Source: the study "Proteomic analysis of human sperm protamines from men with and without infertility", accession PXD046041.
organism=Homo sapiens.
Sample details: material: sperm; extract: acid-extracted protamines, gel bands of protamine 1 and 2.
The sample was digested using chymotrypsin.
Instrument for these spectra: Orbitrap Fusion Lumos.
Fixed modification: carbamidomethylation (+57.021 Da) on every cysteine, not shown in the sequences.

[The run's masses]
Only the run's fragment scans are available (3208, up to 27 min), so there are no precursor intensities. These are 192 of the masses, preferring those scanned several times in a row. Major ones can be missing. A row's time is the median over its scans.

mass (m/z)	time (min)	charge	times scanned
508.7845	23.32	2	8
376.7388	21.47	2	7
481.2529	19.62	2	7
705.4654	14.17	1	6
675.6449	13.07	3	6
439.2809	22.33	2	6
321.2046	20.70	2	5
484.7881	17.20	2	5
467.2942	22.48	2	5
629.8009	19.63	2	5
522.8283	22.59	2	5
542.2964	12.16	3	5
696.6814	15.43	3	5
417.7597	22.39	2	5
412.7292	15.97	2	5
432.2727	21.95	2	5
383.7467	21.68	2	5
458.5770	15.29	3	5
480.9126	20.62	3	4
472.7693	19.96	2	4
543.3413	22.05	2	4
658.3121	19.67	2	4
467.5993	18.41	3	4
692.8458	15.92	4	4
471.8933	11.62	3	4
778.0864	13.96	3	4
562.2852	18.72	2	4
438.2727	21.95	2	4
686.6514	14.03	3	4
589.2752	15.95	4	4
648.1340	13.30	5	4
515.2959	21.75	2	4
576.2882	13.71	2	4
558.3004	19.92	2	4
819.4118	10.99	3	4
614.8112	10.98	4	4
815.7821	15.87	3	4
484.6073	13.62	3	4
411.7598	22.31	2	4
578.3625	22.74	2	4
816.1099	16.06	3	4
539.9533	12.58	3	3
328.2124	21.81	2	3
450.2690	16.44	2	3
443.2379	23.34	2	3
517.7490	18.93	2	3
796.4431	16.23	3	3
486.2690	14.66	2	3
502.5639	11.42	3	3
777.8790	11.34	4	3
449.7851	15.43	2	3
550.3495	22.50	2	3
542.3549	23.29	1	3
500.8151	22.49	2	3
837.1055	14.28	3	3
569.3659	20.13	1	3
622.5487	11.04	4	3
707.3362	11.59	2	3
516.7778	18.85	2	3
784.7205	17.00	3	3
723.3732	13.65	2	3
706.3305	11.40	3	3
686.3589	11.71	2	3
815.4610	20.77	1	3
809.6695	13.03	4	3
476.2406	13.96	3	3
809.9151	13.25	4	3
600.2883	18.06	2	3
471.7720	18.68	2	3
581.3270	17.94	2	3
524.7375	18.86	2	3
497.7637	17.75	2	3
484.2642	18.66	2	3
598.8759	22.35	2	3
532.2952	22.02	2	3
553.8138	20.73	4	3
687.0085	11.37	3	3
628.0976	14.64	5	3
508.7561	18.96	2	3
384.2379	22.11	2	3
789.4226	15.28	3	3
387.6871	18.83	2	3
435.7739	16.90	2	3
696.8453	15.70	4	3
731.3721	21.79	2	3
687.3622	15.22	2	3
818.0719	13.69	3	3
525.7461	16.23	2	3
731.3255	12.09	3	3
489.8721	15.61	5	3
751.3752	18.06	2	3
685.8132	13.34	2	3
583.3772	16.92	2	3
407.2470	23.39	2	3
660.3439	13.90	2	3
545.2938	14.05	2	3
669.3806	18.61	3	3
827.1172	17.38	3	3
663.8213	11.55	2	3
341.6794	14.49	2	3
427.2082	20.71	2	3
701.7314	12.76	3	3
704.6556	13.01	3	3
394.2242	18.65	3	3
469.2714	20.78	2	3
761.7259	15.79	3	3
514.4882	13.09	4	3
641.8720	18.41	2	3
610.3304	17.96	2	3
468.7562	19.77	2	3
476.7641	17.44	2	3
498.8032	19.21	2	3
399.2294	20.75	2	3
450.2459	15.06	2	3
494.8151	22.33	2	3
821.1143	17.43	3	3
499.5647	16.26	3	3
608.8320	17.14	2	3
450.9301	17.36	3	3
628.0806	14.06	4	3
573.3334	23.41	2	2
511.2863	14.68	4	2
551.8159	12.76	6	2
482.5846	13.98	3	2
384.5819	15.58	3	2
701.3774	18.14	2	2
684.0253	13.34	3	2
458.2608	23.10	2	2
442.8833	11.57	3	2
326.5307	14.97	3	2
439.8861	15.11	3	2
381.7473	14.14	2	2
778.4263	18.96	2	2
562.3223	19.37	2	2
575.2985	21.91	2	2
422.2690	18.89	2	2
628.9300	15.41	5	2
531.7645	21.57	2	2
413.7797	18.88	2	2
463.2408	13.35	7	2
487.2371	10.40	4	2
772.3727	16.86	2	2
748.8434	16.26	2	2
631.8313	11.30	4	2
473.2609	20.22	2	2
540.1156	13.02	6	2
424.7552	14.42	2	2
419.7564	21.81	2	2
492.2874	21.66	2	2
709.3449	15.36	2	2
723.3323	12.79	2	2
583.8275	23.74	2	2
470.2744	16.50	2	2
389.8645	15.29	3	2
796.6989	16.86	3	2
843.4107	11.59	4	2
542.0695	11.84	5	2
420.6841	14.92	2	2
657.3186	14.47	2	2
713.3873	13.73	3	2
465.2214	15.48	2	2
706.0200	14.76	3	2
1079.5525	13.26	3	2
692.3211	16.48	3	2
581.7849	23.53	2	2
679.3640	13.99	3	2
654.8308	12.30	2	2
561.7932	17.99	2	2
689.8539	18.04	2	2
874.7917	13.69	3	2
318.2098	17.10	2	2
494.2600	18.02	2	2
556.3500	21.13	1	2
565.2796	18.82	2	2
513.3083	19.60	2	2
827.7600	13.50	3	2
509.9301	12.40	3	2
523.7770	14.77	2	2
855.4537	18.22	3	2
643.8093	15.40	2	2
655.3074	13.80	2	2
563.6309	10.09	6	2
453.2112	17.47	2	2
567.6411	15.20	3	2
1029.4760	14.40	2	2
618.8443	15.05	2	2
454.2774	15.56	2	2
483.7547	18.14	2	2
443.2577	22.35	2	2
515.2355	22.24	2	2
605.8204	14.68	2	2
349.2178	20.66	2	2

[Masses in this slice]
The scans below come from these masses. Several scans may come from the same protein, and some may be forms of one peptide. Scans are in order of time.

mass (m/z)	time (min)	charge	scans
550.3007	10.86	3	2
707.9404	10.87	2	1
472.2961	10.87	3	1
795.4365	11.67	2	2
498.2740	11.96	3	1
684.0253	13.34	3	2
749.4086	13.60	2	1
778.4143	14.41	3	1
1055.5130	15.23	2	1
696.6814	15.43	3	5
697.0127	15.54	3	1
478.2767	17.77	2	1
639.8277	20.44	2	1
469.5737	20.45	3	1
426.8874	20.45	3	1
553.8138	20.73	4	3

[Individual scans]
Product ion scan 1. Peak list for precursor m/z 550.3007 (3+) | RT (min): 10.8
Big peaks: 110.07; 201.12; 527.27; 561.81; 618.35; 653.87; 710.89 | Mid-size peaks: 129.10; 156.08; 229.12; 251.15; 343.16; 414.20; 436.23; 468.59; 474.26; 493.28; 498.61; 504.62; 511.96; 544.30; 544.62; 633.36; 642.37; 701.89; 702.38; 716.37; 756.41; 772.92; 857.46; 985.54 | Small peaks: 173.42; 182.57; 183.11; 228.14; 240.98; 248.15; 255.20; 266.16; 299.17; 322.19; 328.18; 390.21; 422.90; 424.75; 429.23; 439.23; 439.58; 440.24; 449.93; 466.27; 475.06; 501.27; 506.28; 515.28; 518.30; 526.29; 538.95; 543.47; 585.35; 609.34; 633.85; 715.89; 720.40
Peaks accounted for: 156.08 [y1 +H], 440.24 [y3 +QR], 527.27 [y4 +S], 328.18 [y5²⁺ +K], 756.41 [y6 +T], 857.46 [y7 +T], 429.23 [y7²⁺], 985.54 [y8 +K], 493.28 [y8²⁺], 618.35 [y10²⁺ +LH], 653.87 [y11²⁺ +A], 710.89 [y12²⁺ +N], 474.26 [y12³⁺], 511.96 [y13³⁺ +L], 229.12 [b2 +DL], 343.16 [b3 +N], 414.20 [b4 +A], 561.81 [b10²⁺], 609.34 [y10-H2O²⁺], 701.89 [y12-H2O²⁺], 702.38 [y12-NH3²⁺], 201.12 [a2], 544.30 [precursor-H2O³⁺], 544.62 [precursor-NH3³⁺], 251.15 [int. LH], 266.16 [int. HK], 299.17 [int. LNA], 322.19 [int. ALH], 110.07 [H immonium]
Best hit: DLNALHKTTKSQRH - high
Source protein: Semenogelin-1 (SEMG1, P04279)

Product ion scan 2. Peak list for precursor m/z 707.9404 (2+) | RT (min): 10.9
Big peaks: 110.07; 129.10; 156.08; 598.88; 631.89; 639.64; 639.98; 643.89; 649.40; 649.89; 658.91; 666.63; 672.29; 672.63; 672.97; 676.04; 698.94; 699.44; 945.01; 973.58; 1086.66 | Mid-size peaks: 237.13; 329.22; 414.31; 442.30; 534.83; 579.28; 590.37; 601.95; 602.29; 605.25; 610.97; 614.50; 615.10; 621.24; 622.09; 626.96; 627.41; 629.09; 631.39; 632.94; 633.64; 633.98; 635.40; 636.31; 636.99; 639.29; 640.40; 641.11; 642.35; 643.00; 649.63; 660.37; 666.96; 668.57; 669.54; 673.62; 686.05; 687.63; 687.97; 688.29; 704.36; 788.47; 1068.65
Peaks accounted for: 660.37 [y6], 788.47 [y7 +K], 973.58 [y9 +GK], 1086.66 [y10 +I], 643.89 [y12²⁺ +SL], 329.22 [b3 +KSL], 442.30 [b4 +I], 627.41 [b6 +GK], 1068.65 [b10], 534.83 [b10²⁺], 598.88 [b11²⁺ +K], 649.40 [b12²⁺ +T], 642.35 [y6-H2O], 590.37 [b11-NH3²⁺], 640.40 [b12-H2O²⁺], 414.31 [a4], 698.94 [precursor-H2O²⁺], 699.44 [precursor-NH3²⁺]
Best hit: KSLIGKKGQQKTV - high
Source protein: Histone H2A.Z (H2AZ1, P0C0S5)

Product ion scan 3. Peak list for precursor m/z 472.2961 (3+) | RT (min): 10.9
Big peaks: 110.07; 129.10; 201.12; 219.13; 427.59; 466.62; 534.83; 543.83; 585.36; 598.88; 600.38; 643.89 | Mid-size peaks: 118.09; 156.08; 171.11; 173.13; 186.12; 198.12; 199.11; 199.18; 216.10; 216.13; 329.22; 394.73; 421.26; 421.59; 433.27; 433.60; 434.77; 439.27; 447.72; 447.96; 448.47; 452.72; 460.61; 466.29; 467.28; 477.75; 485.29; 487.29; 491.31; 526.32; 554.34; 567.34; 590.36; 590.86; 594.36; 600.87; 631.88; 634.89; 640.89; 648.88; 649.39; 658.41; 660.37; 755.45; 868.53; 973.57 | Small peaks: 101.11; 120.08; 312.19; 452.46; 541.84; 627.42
Same neutral mass as scan 2, in a different charge state and at about the same time. Shared peaks include scan 2's b3, b6, b10²⁺, b11²⁺, b12²⁺, y6, y9 and y12²⁺.
Peaks accounted for: 118.09 [y1 +V], 219.13 [y2 +T], 660.37 [y6], 394.73 [y7²⁺ +K], 973.57 [y9 +GK], 487.29 [y9²⁺], 543.83 [y10²⁺ +I], 600.38 [y11²⁺ +L], 643.89 [y12²⁺ +S], 216.13 [b2 +KS], 329.22 [b3 +L], 627.42 [b6 +IGK], 534.83 [b10²⁺], 598.88 [b11²⁺ +K], 649.39 [b12²⁺ +T], 201.12 [y2-H2O], 634.89 [y12-H2O²⁺], 198.12 [b2-H2O], 199.11 [b2-NH3], 312.19 [b3-NH3], 526.32 [b10-NH3²⁺], 590.36 [b11-NH3²⁺], 640.89 [b12-NH3²⁺], 101.11 [a1], 466.29 [precursor-H2O³⁺], 466.62 [precursor-NH3³⁺], 171.11 [int. IG], 186.12 [int. GK], 590.86 [b11-NH3²⁺ isotope]
Best hit: KSLIGKKGQQKTV - high
Source protein: Histone H2A.Z (H2AZ1, P0C0S5)

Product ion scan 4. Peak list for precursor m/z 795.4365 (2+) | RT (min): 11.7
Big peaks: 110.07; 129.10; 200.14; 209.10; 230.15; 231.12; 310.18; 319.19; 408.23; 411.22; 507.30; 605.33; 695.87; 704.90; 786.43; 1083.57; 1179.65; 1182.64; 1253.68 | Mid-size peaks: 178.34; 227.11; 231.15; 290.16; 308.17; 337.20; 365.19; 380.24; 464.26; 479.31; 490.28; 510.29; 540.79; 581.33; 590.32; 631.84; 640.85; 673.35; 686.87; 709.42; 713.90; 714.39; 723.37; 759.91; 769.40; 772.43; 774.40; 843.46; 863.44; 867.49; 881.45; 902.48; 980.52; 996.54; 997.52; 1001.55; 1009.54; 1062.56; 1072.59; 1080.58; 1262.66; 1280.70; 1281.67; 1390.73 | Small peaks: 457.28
Peaks accounted for: 310.18 [y2 +KY], 411.22 [y3 +T], 510.29 [y4 +V], 581.33 [y5 +A], 709.42 [y6 +K], 867.49 [y8 +GT], 996.54 [y9 +E], 1083.57 [y10 +S], 1182.64 [y11 +V], 1253.68 [y12 +A], 1390.73 [y13 +H], 695.87 [y13²⁺], 759.91 [y14²⁺ +K], 200.14 [b2 +AK], 337.20 [b3 +H], 408.23 [b4 +A], 507.30 [b5 +V], 723.37 [b7 +SE], 881.45 [b9 +GT], 1009.54 [b10 +K], 1080.58 [b11 +A], 540.79 [b11²⁺], 1179.65 [b12 +V], 590.32 [b12²⁺], 1280.70 [b13 +T], 640.85 [b13²⁺], 704.90 [b14²⁺ +K], 686.87 [y13-H2O²⁺], 319.19 [b3-H2O], 490.28 [b5-NH3], 863.44 [b9-H2O], 1062.56 [b11-H2O], 631.84 [b13-H2O²⁺], 380.24 [a4], 479.31 [a5], 786.43 [precursor-H2O²⁺], 209.10 [int. HA], 230.15 [int. TK], 308.17 [int. HAV], 110.07 [H immonium]
Best hit: AKHAVSEGTKAVTKY - high
Source protein: Histone H2B type 1-A (H2BC1, Q96A08) (or a close relative)

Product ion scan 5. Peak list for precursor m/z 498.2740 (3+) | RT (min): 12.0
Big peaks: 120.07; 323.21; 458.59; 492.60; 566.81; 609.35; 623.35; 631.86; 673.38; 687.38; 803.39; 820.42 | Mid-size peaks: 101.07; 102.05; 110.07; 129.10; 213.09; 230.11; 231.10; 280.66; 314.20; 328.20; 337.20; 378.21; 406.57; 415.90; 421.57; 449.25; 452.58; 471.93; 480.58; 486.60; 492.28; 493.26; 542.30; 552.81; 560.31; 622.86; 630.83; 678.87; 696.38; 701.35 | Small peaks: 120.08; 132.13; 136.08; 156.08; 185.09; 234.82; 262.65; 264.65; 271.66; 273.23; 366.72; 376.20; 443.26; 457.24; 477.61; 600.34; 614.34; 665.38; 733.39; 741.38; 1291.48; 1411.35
Peaks accounted for: 120.07 [y1 +T], 733.39 [y6], 820.42 [y7 +S], 560.31 [b5], 280.66 [b5²⁺], 337.20 [b6²⁺ +I], 566.81 [b10²⁺], 623.35 [b11²⁺ +I], 687.38 [b12²⁺ +Q], 102.05 [y1-H2O], 230.11 [y2-H2O], 231.10 [y2-NH3], 803.39 [y7-NH3], 630.83 [y11-NH3²⁺], 542.30 [b5-H2O], 271.66 [b5-H2O²⁺], 328.20 [b6-H2O²⁺], 614.34 [b11-H2O²⁺], 678.87 [b12-NH3²⁺], 492.28 [precursor-H2O³⁺], 492.60 [precursor-NH3³⁺], 101.07 [Q immonium]
Best hit: SKRSTISSREIQT - high
Source protein: Histone H2B type 1-A (H2BC1, Q96A08)

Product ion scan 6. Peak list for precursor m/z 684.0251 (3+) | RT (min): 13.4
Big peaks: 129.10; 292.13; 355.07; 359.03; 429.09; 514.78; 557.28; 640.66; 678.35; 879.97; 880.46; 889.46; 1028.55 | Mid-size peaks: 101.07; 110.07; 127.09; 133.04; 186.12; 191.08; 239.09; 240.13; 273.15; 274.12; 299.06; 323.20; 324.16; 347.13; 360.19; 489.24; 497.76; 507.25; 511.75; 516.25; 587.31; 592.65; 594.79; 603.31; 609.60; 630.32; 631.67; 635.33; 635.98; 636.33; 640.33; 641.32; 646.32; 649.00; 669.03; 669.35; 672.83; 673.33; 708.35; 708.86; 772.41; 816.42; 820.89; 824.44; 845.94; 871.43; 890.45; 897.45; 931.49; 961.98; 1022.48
Peaks accounted for: 292.13 [y2 +CL], 931.49 [y8], 1028.55 [y9 +P], 514.78 [y9²⁺], 594.79 [y10²⁺ +C], 672.83 [y12²⁺ +GV], 708.35 [y13²⁺ +A], 772.41 [y14²⁺ +K], 845.94 [y15²⁺ +F], 889.46 [y16²⁺ +S], 273.15 [b3 +SGK], 360.19 [b4 +S], 507.25 [b5 +F], 1022.48 [b10], 511.75 [b10²⁺], 879.97 [b17²⁺], 274.12 [y2-H2O], 816.42 [y7-H2O], 635.33 [y11-H2O²⁺], 880.46 [y16-H2O²⁺], 489.24 [b5-H2O], 871.43 [b17-NH3²⁺], 678.35 [precursor-NH3³⁺], 323.20 [int. PPK], 101.07 [Q immonium], 133.04 [C(cam) immonium], 673.33 [y12²⁺ isotope]
Best hit: SGKSFKAGVCPPKKSAQCL - high
Source protein: Antileukoproteinase (SLPI, P03973)

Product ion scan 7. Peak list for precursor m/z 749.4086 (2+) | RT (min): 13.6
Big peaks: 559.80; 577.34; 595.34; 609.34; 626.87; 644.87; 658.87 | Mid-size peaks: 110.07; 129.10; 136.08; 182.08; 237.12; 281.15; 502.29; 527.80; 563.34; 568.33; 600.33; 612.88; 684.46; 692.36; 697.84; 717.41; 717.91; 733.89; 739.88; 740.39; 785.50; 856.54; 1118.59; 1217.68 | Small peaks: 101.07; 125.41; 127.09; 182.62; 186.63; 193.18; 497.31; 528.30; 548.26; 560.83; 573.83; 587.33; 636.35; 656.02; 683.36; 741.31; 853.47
Peaks accounted for: 182.08 [y1 +Y], 281.15 [y2 +V], 684.46 [b6], 785.50 [b7 +T], 856.54 [b8 +A], 502.29 [b9²⁺ +M[Oxidation]], 1118.59 [b10 +D], 559.80 [b10²⁺], 1217.68 [b11 +V], 609.34 [b11²⁺], 658.87 [b12²⁺ +V], 600.33 [b11-H2O²⁺], 717.41 [precursor-CH4SO²⁺], 740.39 [precursor-H2O²⁺], 136.08 [Y immonium], 717.91 [precursor-CH4SO²⁺ isotope]
Best hit: AKRKTVTAM[Oxidation]DVVY - high
Source protein: Histone H4 (H4C1, P62805)

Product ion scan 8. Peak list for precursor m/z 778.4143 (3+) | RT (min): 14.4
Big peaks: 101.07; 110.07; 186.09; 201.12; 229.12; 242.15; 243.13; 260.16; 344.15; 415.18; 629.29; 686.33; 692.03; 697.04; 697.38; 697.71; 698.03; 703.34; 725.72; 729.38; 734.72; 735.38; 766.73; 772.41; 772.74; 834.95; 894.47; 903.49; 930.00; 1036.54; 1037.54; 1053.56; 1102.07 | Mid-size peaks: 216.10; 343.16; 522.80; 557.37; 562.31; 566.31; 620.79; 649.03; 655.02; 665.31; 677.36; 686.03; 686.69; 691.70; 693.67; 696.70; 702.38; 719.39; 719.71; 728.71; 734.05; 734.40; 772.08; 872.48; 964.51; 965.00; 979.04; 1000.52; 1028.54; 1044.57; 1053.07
Peaks accounted for: 260.16 [y2 +QL], 702.38 [y7], 834.95 [y15²⁺], 903.49 [y16²⁺ +H], 1053.07 [y19²⁺ +N[Deamidated]AL], 229.12 [b2 +DL], 344.15 [b3 +N[Deamidated]], 415.18 [b4 +A], 665.31 [b6 +LH], 894.47 [b8 +KT], 562.31 [b10²⁺ +TK], 930.00 [b17²⁺], 1037.54 [b19²⁺ +SQ], 242.15 [y2-H2O], 243.13 [y2-NH3], 964.51 [b18-H2O²⁺], 965.00 [b18-NH3²⁺], 1028.54 [b19-H2O²⁺], 201.12 [a2], 772.41 [precursor-H2O³⁺], 772.74 [precursor-NH3³⁺], 216.10 [int. SQ], 101.07 [Q immonium], 110.07 [H immonium], 1053.56 [y19²⁺ isotope]
Best hit: DLN[Deamidated]ALHKTTKSQRHLGGSQQL - high
Source protein: Semenogelin-1 (SEMG1, P04279)

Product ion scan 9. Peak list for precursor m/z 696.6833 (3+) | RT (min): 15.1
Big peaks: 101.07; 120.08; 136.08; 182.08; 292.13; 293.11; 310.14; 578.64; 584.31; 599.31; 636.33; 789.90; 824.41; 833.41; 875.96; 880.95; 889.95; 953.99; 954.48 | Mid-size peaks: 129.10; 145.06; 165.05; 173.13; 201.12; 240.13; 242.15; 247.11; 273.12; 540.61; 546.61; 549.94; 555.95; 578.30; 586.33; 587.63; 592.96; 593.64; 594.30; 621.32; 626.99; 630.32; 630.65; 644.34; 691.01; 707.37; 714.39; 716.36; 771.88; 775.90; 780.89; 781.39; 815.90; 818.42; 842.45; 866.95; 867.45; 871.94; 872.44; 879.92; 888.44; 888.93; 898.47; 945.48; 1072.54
Peaks accounted for: 182.08 [y1 +Y], 310.14 [y2 +Q], 145.06 [b2 +SG], 273.12 [b3 +Q], 586.33 [b6 +KGK], 714.39 [b7 +Q], 842.45 [b8 +Q], 1072.54 [b10 +TE], 644.34 [b12²⁺ +SK], 716.36 [b14²⁺ +GS], 789.90 [b15²⁺ +F], 833.41 [b16²⁺ +S], 889.95 [b17²⁺ +I], 953.99 [b18²⁺ +Q], 292.13 [y2-H2O], 293.11 [y2-NH3], 780.89 [b15-H2O²⁺], 824.41 [b16-H2O²⁺], 880.95 [b17-H2O²⁺], 945.48 [b18-NH3²⁺], 691.01 [precursor-NH3³⁺], 173.13 [int. SI-CO], 201.12 [int. SI], 242.15 [int. IQ], 101.07 [Q immonium], 120.08 [F immonium], 136.08 [Y immonium], 781.39 [b15-H2O²⁺ isotope], 954.48 [b18²⁺ isotope]
Best hit: SGQKGKQQTESKGSFSIQY - high
Source protein: Semenogelin-1 (SEMG1, P04279)

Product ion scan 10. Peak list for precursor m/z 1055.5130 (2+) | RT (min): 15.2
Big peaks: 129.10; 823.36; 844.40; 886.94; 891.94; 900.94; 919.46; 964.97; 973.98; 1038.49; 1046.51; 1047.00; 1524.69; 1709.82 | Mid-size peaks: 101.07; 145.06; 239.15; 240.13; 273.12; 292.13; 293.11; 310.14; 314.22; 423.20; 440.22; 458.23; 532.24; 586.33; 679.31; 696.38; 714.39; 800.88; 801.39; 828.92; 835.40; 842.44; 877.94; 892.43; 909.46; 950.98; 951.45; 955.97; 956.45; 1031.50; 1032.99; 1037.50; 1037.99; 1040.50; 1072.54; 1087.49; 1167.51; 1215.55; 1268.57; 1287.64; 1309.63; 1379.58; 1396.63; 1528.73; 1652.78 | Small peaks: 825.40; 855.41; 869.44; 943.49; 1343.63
Peaks accounted for: no assignments
Best hit: unidentified

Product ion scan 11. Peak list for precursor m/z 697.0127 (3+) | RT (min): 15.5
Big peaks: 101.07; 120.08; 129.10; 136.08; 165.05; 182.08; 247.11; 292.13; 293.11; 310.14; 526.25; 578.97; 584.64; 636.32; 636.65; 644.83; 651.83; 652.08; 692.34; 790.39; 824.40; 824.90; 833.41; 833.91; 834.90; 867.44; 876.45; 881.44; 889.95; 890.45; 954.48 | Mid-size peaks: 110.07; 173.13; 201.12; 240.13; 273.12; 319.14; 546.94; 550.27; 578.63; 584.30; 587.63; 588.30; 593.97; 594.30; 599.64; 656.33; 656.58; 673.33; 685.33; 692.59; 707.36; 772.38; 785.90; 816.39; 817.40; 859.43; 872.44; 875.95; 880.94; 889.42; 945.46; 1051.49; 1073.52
Peaks accounted for: 182.08 [y1 +Y], 310.14 [y2 +Q], 816.39 [y14²⁺], 273.12 [b3 +SGQ], 1073.52 [b10], 644.83 [b12²⁺ +SK], 673.33 [b13²⁺ +G], 790.39 [b15²⁺ +SF], 833.91 [b16²⁺ +S], 890.45 [b17²⁺ +I], 954.48 [b18²⁺ +Q], 292.13 [y2-H2O], 293.11 [y2-NH3], 636.32 [b12-NH3²⁺], 824.90 [b16-H2O²⁺], 881.44 [b17-H2O²⁺], 945.46 [b18-H2O²⁺], 173.13 [int. SI-CO], 201.12 [int. SI], 101.07 [Q immonium], 120.08 [F immonium], 136.08 [Y immonium]
Best hit: SGQKGKQQ[Deamidated]TESKGSFSIQY - low; SGQKGKQ[Deamidated]QTESKGSFSIQY - low
Too few site-determining ions to place the modification firmly.
Source protein: Semenogelin-1 (SEMG1, P04279)

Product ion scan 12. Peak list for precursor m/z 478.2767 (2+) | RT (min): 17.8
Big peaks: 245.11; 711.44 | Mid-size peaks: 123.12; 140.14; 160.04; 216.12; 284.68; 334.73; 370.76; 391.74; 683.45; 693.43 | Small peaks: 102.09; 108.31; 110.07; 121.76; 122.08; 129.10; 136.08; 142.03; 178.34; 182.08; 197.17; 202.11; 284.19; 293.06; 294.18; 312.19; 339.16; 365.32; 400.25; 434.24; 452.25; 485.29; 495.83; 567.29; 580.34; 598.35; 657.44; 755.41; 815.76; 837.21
Peaks accounted for: 245.11 [y2 +PE], 400.25 [b4], 598.35 [b6 +PT], 711.44 [b7 +I], 312.19 [b3-NH3], 580.34 [b6-H2O], 693.43 [b7-H2O], 683.45 [a7]
Best hit: KLSAPTIPE - medium
Source protein: Spermatogenesis-associated protein 32 (SPATA32, Q96LK8), if the peptide is right

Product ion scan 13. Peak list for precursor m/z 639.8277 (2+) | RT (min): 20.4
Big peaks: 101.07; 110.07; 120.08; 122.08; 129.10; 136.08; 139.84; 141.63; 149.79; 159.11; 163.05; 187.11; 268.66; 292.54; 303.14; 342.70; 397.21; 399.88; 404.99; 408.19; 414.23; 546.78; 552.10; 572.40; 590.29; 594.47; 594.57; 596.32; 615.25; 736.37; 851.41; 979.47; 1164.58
Peaks accounted for: 303.14 [y2 +HF], 736.37 [y6], 851.41 [y7 +D], 979.47 [y8 +Q], 546.78 [y9²⁺ +L], 590.29 [y10²⁺ +S], 187.11 [b2 +VS], 159.11 [a2], 101.07 [Q immonium], 110.07 [H immonium], 120.08 [F immonium]
Best hit: VSLQDKTGFHF - high
Source protein: Chymotrypsinogen A (P00766, Bos taurus) (or a close relative), a common contaminant

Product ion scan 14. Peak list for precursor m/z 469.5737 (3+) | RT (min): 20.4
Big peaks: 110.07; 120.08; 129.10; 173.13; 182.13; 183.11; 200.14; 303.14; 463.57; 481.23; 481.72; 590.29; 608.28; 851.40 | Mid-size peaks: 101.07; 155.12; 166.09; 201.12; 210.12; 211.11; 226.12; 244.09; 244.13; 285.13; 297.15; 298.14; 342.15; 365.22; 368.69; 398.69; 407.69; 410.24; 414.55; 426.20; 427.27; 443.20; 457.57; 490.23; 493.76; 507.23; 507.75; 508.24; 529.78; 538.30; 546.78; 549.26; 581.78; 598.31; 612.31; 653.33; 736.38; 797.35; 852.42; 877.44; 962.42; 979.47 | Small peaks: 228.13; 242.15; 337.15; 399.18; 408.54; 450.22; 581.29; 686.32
Compared with scan 13, the neutral mass is about 128.06 Da heavier. Shared peaks include that scan's y2, y6, y7, y8, y9²⁺ and y10²⁺.
Peaks accounted for: 166.09 [y1 +F], 303.14 [y2 +H], 450.22 [y3 +F], 507.23 [y4 +G], 608.28 [y5 +T], 736.38 [y6 +K], 368.69 [y6²⁺], 851.40 [y7 +D], 426.20 [y7²⁺], 979.47 [y8 +Q], 490.23 [y8²⁺], 546.78 [y9²⁺ +L], 590.29 [y10²⁺ +S], 228.13 [b2 +QV], 285.13 [y2-H2O], 481.23 [y8-H2O²⁺], 481.72 [y8-NH3²⁺], 581.29 [y10-H2O²⁺], 581.78 [y10-NH3²⁺], 210.12 [b2-H2O], 211.11 [b2-NH3], 297.15 [b3-H2O], 298.14 [b3-NH3], 410.24 [b4-H2O], 538.30 [b5-H2O], 653.33 [b6-H2O], 612.31 [b11-H2O²⁺], 101.07 [a1], 200.14 [a2], 463.57 [precursor-H2O³⁺], 173.13 [int. SL-CO], 183.11 [int. SL-H2O], 201.12 [int. SL], 242.15 [int. LQ], 244.09 [int. QD], 244.13 [int. DK], 342.15 [int. GFH], 443.20 [int. TGFH], 110.07 [H immonium], 120.08 [F immonium]
Best hit: QVSLQDKTGFHF - high
Source protein: Chymotrypsinogen A (P00766, Bos taurus) (or a close relative), a common contaminant

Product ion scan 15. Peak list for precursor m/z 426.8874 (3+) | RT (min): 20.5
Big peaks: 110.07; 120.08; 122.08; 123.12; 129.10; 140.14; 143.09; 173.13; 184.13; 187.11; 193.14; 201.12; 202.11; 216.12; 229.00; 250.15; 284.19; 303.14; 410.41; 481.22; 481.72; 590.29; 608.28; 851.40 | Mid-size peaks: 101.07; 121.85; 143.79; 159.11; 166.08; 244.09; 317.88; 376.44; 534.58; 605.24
Same neutral mass as scan 13, in a different charge state and at about the same time. Recurring here: scan 13's b2, y2, y7 and y10²⁺.
Peaks accounted for: 166.08 [y1 +F], 303.14 [y2 +H], 608.28 [y5 +TGF], 851.40 [y7 +DK], 590.29 [y10²⁺ +SLQ], 187.11 [b2 +VS], 481.22 [y8-H2O²⁺], 481.72 [y8-NH3²⁺], 159.11 [a2], 101.07 [Q immonium], 110.07 [H immonium], 120.08 [F immonium]
Best hit: VSLQDKTGFHF - high
Source protein: Chymotrypsinogen A (P00766, Bos taurus) (or a close relative), a common contaminant

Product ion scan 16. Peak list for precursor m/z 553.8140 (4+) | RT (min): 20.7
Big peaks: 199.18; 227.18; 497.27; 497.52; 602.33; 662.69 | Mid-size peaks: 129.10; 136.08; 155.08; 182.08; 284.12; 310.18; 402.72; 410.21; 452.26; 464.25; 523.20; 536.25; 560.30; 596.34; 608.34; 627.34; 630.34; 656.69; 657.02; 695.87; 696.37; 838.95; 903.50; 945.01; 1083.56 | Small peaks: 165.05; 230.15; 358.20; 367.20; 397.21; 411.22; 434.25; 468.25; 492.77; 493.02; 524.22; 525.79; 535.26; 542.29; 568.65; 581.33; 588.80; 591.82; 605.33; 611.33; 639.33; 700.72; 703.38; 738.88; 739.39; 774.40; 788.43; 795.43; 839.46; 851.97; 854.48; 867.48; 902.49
Relative to scan 4, the neutral mass is about 622.37 Da heavier. Recurring here: that scan's y2, y3, y5, y10 and y13²⁺.
Peaks accounted for: 182.08 [y1 +Y], 310.18 [y2 +K], 411.22 [y3 +T], 581.33 [y5 +AV], 434.25 [y8²⁺ +GTK], 1083.56 [y10 +SE], 542.29 [y10²⁺], 591.82 [y11²⁺ +V], 627.34 [y12²⁺ +A], 695.87 [y13²⁺ +H], 464.25 [y13³⁺], 795.43 [y15²⁺ +AK], 611.33 [y17³⁺ +EL], 945.01 [y18²⁺ +G], 630.34 [y18³⁺], 662.69 [y19³⁺ +P], 497.27 [y19⁴⁺], 227.18 [b2 +LL], 199.18 [a2], 155.08 [int. PG], 230.15 [int. TK], 284.12 [int. PGE], 397.21 [int. LPGE], 468.25 [int. PGELA], 596.34 [int. PGELAK], 136.08 [Y immonium], 497.52 [y19⁴⁺ isotope], 696.37 [y13²⁺ isotope]
Best hit: LLPGELAKHAVSEGTKAVTKY - high
Source protein: Histone H2B type 1-A (H2BC1, Q96A08) (or a close relative)

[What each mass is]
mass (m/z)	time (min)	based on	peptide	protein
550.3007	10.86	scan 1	DLNALHKTTKSQRH	SEMG1
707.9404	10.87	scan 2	KSLIGKKGQQKTV	H2AZ1
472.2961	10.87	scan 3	KSLIGKKGQQKTV	H2AZ1
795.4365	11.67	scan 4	AKHAVSEGTKAVTKY	H2BC1 (or a close relative)
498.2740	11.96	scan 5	SKRSTISSREIQT	H2BC1
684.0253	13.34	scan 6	SGKSFKAGVCPPKKSAQCL	SLPI
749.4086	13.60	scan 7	AKRKTVTAM[Oxidation]DVVY	H4C1
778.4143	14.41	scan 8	DLN[Deamidated]ALHKTTKSQRHLGGSQQL	SEMG1
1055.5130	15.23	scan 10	not assigned	-
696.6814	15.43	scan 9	SGQKGKQQTESKGSFSIQY	SEMG1
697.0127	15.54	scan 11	SGQKGKQQ[Deamidated]TESKGSFSIQY (site uncertain)	SEMG1
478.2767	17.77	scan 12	KLSAPTIPE (uncertain)	SPATA32, if the peptide is right
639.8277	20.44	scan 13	VSLQDKTGFHF	Chymotrypsinogen A (P00766) of Bos taurus (or a close relative), a contaminant
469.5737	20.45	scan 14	QVSLQDKTGFHF	Chymotrypsinogen A (P00766) of Bos taurus (or a close relative), a contaminant
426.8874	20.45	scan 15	VSLQDKTGFHF	Chymotrypsinogen A (P00766) of Bos taurus (or a close relative), a contaminant
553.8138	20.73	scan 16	LLPGELAKHAVSEGTKAVTKY	H2BC1 (or a close relative)

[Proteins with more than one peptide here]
- Scans 1, 8, 9 and 11: 3 peptides of Semenogelin-1 (SEMG1, P04279). These scans cover residues 49-67 and 86-106 of its 462 residues.
- Scans 4, 5 and 16: 3 peptides of Histone H2B type 1-A (H2BC1, Q96A08). These scans cover residues 86-98 and 103-123 of its 127 residues. 2 of the peptides could also come from a close relative.
- Scans 13, 14 and 15: 2 peptides of Chymotrypsinogen A (P00766, Bos taurus), a common contaminant. These scans cover residues 30-41 of its 245 residues. Each could also come from a close relative.